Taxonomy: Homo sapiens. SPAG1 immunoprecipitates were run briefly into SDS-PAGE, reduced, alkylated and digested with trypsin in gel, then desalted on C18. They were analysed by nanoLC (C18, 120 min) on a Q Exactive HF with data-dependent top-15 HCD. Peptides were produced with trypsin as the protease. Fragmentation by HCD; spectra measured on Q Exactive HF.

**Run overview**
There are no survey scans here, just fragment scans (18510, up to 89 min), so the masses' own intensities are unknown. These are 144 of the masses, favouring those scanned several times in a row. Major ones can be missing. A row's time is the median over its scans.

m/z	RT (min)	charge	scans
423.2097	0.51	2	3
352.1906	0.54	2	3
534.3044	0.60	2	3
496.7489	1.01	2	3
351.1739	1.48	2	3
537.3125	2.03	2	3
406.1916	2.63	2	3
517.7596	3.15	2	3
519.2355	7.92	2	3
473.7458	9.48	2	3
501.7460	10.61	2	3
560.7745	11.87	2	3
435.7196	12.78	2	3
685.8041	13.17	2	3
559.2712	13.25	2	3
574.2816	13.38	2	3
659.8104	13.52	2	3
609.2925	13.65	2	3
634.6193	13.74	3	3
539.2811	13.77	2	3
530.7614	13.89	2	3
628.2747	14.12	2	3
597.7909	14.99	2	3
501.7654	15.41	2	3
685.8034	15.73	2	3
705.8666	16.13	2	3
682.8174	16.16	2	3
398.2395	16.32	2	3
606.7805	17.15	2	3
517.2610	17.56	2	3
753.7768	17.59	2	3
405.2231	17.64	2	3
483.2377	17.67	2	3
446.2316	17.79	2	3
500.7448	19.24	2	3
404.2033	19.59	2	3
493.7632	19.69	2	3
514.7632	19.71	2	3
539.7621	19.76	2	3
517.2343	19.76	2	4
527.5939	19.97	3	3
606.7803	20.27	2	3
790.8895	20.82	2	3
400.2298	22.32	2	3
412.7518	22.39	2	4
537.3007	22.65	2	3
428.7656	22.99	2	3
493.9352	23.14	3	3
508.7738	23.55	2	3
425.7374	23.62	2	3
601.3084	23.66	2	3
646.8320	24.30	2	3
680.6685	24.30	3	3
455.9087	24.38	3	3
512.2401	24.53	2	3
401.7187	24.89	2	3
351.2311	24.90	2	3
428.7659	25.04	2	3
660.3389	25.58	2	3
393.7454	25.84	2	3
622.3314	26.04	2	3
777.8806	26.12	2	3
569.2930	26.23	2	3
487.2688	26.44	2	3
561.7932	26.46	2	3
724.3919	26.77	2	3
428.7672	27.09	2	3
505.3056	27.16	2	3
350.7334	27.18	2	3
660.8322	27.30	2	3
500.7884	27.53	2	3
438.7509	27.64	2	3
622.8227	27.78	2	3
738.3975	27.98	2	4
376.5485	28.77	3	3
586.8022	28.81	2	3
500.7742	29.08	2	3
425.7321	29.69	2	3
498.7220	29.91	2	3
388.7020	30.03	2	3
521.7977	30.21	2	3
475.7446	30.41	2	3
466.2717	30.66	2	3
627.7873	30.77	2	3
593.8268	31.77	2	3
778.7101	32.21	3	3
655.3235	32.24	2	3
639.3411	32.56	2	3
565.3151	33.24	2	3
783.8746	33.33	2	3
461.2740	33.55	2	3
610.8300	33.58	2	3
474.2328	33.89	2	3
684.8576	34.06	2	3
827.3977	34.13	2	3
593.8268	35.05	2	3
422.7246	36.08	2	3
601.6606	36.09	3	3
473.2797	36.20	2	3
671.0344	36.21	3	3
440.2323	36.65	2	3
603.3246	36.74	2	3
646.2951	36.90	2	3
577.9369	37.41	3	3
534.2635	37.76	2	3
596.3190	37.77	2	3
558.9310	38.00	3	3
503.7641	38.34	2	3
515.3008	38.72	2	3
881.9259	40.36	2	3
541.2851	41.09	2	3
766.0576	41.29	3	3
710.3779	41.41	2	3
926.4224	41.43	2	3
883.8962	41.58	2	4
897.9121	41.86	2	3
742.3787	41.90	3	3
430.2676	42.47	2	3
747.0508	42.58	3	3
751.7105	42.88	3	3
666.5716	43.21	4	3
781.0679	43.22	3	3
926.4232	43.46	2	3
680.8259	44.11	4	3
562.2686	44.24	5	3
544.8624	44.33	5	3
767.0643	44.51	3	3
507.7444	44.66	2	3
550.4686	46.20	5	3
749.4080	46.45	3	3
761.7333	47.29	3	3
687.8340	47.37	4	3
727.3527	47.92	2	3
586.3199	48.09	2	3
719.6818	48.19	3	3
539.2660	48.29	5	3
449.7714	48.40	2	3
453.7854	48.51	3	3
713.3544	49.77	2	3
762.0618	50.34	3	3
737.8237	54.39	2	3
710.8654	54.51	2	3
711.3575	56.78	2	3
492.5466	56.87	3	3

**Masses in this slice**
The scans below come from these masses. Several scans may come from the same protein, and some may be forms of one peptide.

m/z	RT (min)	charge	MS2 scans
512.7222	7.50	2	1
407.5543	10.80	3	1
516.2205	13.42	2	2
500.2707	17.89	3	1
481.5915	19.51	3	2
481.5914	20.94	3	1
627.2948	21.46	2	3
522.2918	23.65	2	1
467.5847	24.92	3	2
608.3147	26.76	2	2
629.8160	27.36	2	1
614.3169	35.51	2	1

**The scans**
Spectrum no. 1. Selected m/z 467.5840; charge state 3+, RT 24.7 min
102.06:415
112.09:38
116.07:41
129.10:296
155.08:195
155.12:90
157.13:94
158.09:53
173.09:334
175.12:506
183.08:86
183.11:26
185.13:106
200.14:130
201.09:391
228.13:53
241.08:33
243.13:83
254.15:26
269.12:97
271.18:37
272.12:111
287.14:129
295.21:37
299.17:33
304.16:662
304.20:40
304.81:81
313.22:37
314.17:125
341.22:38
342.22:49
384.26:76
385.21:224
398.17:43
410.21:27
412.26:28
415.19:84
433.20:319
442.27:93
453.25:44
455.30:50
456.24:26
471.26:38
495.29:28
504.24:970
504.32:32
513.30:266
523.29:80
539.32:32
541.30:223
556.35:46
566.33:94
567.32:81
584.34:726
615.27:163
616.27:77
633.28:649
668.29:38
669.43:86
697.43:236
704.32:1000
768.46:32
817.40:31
Proposed peptides:
#1 AKLEAAIAEAEER | firm
Protein: Keratin, type II cytoskeletal 7 (KRT7, P08729) (or a close relative)
What each peak is: 704.32 -> y6, 504.24 -> y4, 584.34 -> b6, 304.16 -> y2, 633.28 -> y5, 175.12 -> y1, 102.06 -> Imm-E, 201.09 -> int(EA), 173.09 -> int(EA-CO), 433.20 -> y3, 513.30 -> b5, 697.43 -> b7, 385.21 -> int(LEAA), 615.27 -> y5-H2O, 200.14 -> b2, 287.14 -> y2-NH3, 314.17 -> int(LEA), 272.12 -> int(EAA), 185.13 -> int(AI), 566.33 -> b6-H2O, 157.13 -> int(AI-CO), 442.27 -> b4, 183.08 -> int(EA-H2O), 669.43 -> a7, 415.19 -> y3-H2O, 243.13 -> int(LE), 158.09 -> y1-NH3, 556.35 -> a6, 112.09 -> Imm-R-NH3, 313.22 -> b3, 295.21 -> b3-H2O, 768.46 -> b8, 817.40 -> y7, 495.29 -> b5-H2O, 183.11 -> b2-NH3

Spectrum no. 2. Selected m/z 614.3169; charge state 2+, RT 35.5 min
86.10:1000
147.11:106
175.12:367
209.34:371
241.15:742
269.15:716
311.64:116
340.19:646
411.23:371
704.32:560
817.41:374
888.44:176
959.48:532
Against scan 1, the neutral mass is about 173.11 Da lighter. The peaks in common include that scan's y1, y6 and y7. Moved by the same mass: that scan's b4 to 269.15 (b2 here), b5 to 340.19 (b3 here), b6 to 411.23 (b4 here).
Proposed peptides:
#1 [+26.0157]-LEAAIAEAEER | good
Protein: Keratin, type II cytoskeletal 7 (KRT7, P08729) (or a close relative)
What each peak is: 86.10 -> Imm-L/I, 241.15 -> a2, 269.15 -> b2, 340.19 -> b3, 704.32 -> y6, 959.48 -> y9, 817.41 -> y7, 411.23 -> b4, 175.12 -> y1, 888.44 -> y8

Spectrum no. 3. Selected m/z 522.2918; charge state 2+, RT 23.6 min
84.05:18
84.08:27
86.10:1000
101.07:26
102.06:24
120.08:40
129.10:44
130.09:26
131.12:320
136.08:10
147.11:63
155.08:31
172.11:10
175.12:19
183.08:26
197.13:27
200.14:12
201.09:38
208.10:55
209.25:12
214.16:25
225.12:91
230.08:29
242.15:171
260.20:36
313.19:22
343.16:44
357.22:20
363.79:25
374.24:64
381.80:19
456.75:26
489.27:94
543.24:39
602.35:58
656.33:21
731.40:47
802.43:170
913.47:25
Proposed peptides:
#1 LQAEIDNIK | firm
Protein: Keratin, type II cytoskeletal 7 (KRT7, P08729) (or a close relative)
What each peak is: 86.10 -> Imm-L/I, 242.15 -> b2, 802.43 -> y7, 489.27 -> y4, 225.12 -> b2-NH3, 374.24 -> y3, 147.11 -> y1, 602.35 -> y5, 731.40 -> y6, 343.16 -> int(IDN), 129.10 -> y1-H2O, 201.09 -> int(AE), 260.20 -> y2, 230.08 -> int(DN), 84.08 -> Imm-K-NH3, 101.07 -> Imm-Q, 130.09 -> y1-NH3, 183.08 -> int(AE-H2O), 456.75 -> y8-H2O++, 214.16 -> a2, 913.47 -> y8-NH3, 102.06 -> Imm-E, 313.19 -> b3, 357.22 -> y3-NH3, 84.05 -> Imm-E-H2O

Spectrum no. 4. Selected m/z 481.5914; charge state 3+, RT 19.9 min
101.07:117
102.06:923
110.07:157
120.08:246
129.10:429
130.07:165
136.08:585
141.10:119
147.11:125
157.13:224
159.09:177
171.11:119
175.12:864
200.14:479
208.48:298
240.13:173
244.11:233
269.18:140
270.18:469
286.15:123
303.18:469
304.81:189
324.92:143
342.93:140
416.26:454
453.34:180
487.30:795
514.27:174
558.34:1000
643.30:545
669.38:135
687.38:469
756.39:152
Proposed peptides:
#1 [+57.0215]-AKQEELEAALQR | tentative
#2 AKQE[+57.0215]ELEAALQR | speculative
#3 AK[+57.0215]QEELEAALQR | speculative
Protein: Keratin, type II cytoskeletal 7 (KRT7, P08729) (or a close relative), if the peptide is right
What each peak is (best match): 558.34 -> y5, 102.06 -> Imm-E, 175.12 -> y1, 487.30 -> y4, 643.30 -> b5, 303.18 -> y2, 687.38 -> y6, 416.26 -> y3, 514.27 -> b4, 240.13 -> b2-NH3, 756.39 -> b6, 669.38 -> y6-H2O, 286.15 -> y2-NH3, 101.07 -> a1

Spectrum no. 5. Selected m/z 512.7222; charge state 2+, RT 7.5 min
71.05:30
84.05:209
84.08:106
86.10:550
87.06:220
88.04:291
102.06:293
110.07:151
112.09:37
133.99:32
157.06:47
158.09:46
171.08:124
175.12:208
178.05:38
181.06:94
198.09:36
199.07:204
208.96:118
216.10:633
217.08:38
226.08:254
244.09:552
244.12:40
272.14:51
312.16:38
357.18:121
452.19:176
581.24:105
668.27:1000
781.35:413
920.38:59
Proposed peptides:
#1 NEISEM[+31.9898]NR | good
Protein: Keratin, type II cytoskeletal 7 (KRT7, P08729) (or a close relative)
What each peak is: 668.27 -> y5, 216.10 -> a2, 244.09 -> b2, 86.10 -> Imm-L/I, 781.35 -> y6, 102.06 -> Imm-E, 226.08 -> b2-H2O, 87.06 -> a1, 84.05 -> Imm-E-H2O, 175.12 -> y1, 199.07 -> int(SE-H2O), 452.19 -> y3, 357.18 -> b3, 581.24 -> y4, 272.14 -> y2-NH3, 158.09 -> y1-NH3, 217.08 -> int(SE), 112.09 -> Imm-R-NH3

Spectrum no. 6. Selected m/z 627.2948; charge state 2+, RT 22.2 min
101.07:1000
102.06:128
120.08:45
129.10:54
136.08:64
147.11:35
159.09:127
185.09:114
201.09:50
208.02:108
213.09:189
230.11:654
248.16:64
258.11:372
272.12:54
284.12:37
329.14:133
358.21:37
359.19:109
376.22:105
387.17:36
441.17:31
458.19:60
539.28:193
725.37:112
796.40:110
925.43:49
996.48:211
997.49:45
Proposed peptides:
#1 [+57.0215]-AEAEAWYQTK | tentative
#2 AE[+57.0215]AEAWYQTK | speculative
Protein: Keratin, type II cytoskeletal 7 (KRT7, P08729) (or a close relative), if the peptide is right
What each peak is (best match): 101.07 -> a1, 230.11 -> a2, 258.11 -> b2, 996.48 -> y8, 539.28 -> y4, 329.14 -> b3, 102.06 -> Imm-E, 159.09 -> Imm-W, 725.37 -> y5, 796.40 -> y6, 359.19 -> y3-NH3, 376.22 -> y3, 136.08 -> Imm-Y, 248.16 -> y2, 458.19 -> b4, 129.10 -> y1-H2O, 272.12 -> int(AEA), 201.09 -> int(EA), 925.43 -> y7, 358.21 -> y3-H2O, 387.17 -> int(EAW), 147.11 -> y1

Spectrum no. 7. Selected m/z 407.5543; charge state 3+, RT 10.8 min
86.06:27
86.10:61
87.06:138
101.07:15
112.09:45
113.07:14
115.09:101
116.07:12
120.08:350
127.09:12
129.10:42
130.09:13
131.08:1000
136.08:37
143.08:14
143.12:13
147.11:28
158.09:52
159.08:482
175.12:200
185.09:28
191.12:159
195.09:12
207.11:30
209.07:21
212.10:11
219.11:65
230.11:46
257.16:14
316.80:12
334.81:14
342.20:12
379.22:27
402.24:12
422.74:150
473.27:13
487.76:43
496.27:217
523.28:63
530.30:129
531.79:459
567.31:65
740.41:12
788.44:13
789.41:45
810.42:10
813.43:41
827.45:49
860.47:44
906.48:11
Proposed peptides:
#1 SAAFSGR[+14.0157]GAQVR | good
Protein: Keratin, type II cytoskeletal 7 (KRT7, P08729) (or a close relative)
What each peak is: 131.08 -> a2, 159.08 -> b2, 531.79 -> y10++, 120.08 -> Imm-F, 496.27 -> y9++, 175.12 -> y1, 191.12 -> int(AF-CO), 422.74 -> y8++, 530.30 -> y5, 115.09 -> int(AA-CO), 219.11 -> int(AF), 567.31 -> y11++, 523.28 -> y10-NH3++, 158.09 -> y1-NH3, 827.45 -> y8-NH3, 230.11 -> b3, 112.09 -> Imm-R-NH3, 487.76 -> y9-NH3++, 379.22 -> y7++, 101.07 -> Imm-Q, 143.08 -> int(AA), 257.16 -> y2-NH3, 402.24 -> y3, 342.20 -> y6-NH3++, 740.41 -> y7-NH3, 212.10 -> b3-H2O

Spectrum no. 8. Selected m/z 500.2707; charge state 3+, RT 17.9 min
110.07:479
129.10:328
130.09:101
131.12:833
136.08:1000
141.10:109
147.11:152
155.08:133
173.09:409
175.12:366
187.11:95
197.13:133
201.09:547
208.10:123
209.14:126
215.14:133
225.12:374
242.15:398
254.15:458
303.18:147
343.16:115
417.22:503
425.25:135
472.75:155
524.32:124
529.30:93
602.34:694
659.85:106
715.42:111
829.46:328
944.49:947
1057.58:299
Relative to scan 3, the neutral mass is about 455.22 Da heavier. The peaks in common include scan 3's b2. Moved by the same mass: that scan's y1 to 602.34 (y4 here), y2 to 715.42 (y5 here), y3 to 829.46 (y6 here), y4 to 944.49 (y7 here), y5 to 1057.58 (y8 here).
Proposed peptides:
#1 LQAEIDNIK[+57.0215]NQR | good
Protein: Keratin, type II cytoskeletal 7 (KRT7, P08729) (or a close relative)
What each peak is: 944.49 -> y7, 602.34 -> y4, 201.09 -> int(AE), 417.22 -> y3, 173.09 -> int(AE-CO), 242.15 -> b2, 225.12 -> b2-NH3, 175.12 -> y1, 829.46 -> y6, 1057.58 -> y8, 472.75 -> y7++, 303.18 -> y2, 343.16 -> int(IDN), 715.42 -> y5, 529.30 -> y8++

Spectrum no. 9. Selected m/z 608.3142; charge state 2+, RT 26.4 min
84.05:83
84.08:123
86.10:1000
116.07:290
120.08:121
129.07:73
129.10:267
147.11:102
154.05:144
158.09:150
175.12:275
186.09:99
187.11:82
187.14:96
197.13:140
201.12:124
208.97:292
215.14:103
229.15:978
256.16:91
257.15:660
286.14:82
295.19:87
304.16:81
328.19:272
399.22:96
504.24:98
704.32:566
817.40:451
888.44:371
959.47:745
Compared with scan 2, this peptide measures about 12.01 Da lighter. The peaks in common include that scan's y1, y6, y7, y8 and y9. Shifted by that mass: that scan's b2 to 257.15, b3 to 328.19, b4 to 399.22.
Proposed peptides:
#1 LE[+14.0157]AAIAEAEER | good
Protein: Keratin, type II cytoskeletal 7 (KRT7, P08729) (or a close relative)
What each peak is: 86.10 -> Imm-L/I, 229.15 -> a2, 959.47 -> y9, 257.15 -> b2, 704.32 -> y6, 817.40 -> y7, 888.44 -> y8, 175.12 -> y1, 328.19 -> b3, 158.09 -> y1-NH3, 504.24 -> y4, 399.22 -> b4, 256.16 -> int(AAI), 84.05 -> Imm-E-H2O, 286.14 -> int(E[+14.0157]AA), 304.16 -> y2

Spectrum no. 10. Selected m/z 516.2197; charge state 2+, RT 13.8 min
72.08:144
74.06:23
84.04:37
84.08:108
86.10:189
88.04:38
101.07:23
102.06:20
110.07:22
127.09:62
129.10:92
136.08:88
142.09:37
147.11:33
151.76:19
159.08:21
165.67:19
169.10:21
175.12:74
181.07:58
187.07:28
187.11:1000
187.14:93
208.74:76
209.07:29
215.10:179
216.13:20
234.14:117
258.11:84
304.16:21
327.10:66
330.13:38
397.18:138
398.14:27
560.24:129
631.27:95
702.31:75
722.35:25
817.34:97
Proposed peptides:
#1 DVDAAYM[+31.9898]SK | good
Protein: Keratin, type II cytoskeletal 7 (KRT7, P08729) (or a close relative)
What each peak is: 187.11 -> a2, 215.10 -> b2, 72.08 -> Imm-V, 397.18 -> y3, 560.24 -> y4, 234.14 -> y2, 84.08 -> Imm-K-NH3, 817.34 -> y7, 631.27 -> y5, 129.10 -> y1-H2O, 136.08 -> Imm-Y, 258.11 -> int(DAA), 702.31 -> y6, 327.10 -> int(YM[+31.9898]), 88.04 -> a1, 330.13 -> b3, 147.11 -> y1, 187.07 -> int(DA), 398.14 -> int(AYM[+31.9898]), 159.08 -> int(DA-CO), 216.13 -> y2-H2O

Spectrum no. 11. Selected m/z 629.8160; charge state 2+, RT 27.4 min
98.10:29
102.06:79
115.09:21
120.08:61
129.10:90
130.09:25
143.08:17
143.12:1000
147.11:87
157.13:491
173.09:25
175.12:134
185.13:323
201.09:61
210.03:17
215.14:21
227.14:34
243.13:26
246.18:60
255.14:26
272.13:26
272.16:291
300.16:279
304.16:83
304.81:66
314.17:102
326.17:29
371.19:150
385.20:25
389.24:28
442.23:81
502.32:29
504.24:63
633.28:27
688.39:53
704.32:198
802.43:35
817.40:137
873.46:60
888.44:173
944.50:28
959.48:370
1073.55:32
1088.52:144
Compared with scan 2, this peptide measures about 31.00 Da heavier. Shared peaks include scan 2's y1, y6, y7, y8 and y9. Moved by the same mass: that scan's b2 to 300.16, b3 to 371.19, b4 to 442.23.
Proposed peptides:
#1 [+57.0215]-LEAAIAEAEER | good
Protein: Keratin, type II cytoskeletal 7 (KRT7, P08729) (or a close relative)
What each peak is: 143.12 -> a1, 157.13 -> int(AI-CO), 959.48 -> y9, 185.13 -> int(AI), 272.16 -> a2, 300.16 -> b2, 704.32 -> y6, 888.44 -> y8, 371.19 -> b3, 1088.52 -> y10, 817.40 -> y7, 175.12 -> y1, 314.17 -> int(IAE), 304.16 -> y2, 442.23 -> b4, 102.06 -> Imm-E, 504.24 -> y4, 201.09 -> int(EA), 633.28 -> y5, 173.09 -> int(EA-CO), 385.20 -> int(EAAI), 115.09 -> int(AA-CO), 143.08 -> int(AA)

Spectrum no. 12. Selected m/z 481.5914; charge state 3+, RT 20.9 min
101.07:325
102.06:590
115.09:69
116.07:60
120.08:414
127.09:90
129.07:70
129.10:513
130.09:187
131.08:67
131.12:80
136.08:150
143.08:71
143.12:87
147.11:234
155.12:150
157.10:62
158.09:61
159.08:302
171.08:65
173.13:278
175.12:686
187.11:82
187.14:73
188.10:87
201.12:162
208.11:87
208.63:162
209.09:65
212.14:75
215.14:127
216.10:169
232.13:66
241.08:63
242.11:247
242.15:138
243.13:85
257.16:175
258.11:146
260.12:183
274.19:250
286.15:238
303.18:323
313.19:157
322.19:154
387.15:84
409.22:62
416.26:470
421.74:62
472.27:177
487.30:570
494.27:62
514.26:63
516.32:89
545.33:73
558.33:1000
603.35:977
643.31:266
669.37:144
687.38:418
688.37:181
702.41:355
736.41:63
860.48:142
Proposed peptides:
#1 [+57.0215]-AKQEELEAALQR | fair
#2 AK[+57.0215]QEELEAALQR | speculative
Protein: Keratin, type II cytoskeletal 7 (KRT7, P08729) (or a close relative)
What each peak is (best match): 558.33 -> y5, 175.12 -> y1, 102.06 -> Imm-E, 487.30 -> y4, 416.26 -> y3, 687.38 -> y6, 120.08 -> b2-H2O++, 101.07 -> a1, 303.18 -> y2, 643.31 -> b5, 286.15 -> y2-NH3, 257.16 -> b2, 208.63 -> y3++, 313.19 -> int(ALQ), 258.11 -> int(QE), 669.37 -> y6-H2O, 242.15 -> int(LQ), 215.14 -> int(EL-CO), 243.13 -> int(EL), 387.15 -> int(QEE), 143.08 -> int(AA), 129.07 -> b1, 115.09 -> int(AA-CO), 514.26 -> b4, 158.09 -> y1-NH3

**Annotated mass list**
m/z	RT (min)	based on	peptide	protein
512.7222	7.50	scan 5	NEISEM[+31.9898]NR	KRT7 (or a close relative)
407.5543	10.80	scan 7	SAAFSGR[+14.0157]GAQVR	KRT7 (or a close relative)
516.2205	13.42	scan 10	DVDAAYM[+31.9898]SK	KRT7 (or a close relative)
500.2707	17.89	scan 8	LQAEIDNIK[+57.0215]NQR	KRT7 (or a close relative)
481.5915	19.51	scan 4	[+57.0215]-AKQEELEAALQR (only a guess)	KRT7 (or a close relative), if the peptide is right
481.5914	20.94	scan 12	[+57.0215]-AKQEELEAALQR (site uncertain)	KRT7 (or a close relative)
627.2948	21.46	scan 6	[+57.0215]-AEAEAWYQTK (uncertain)	KRT7 (or a close relative), if the peptide is right
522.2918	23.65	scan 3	LQAEIDNIK	KRT7 (or a close relative)
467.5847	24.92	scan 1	AKLEAAIAEAEER	KRT7 (or a close relative)
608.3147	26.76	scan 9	LE[+14.0157]AAIAEAEER	KRT7 (or a close relative)
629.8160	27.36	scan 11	[+57.0215]-LEAAIAEAEER	KRT7 (or a close relative)
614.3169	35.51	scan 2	[+26.0157]-LEAAIAEAEER	KRT7 (or a close relative)

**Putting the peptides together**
- Scans 1, 2, 3, 5, 7, 8, 9, 10, 11 and 12: 8 peptides of Keratin, type II cytoskeletal 7 (KRT7, P08729). These scans cover residues 14-25, 200-208, 306-313, 318-342 and 352-363 of its 469 residues. Scans 4 and 6 may belong here too.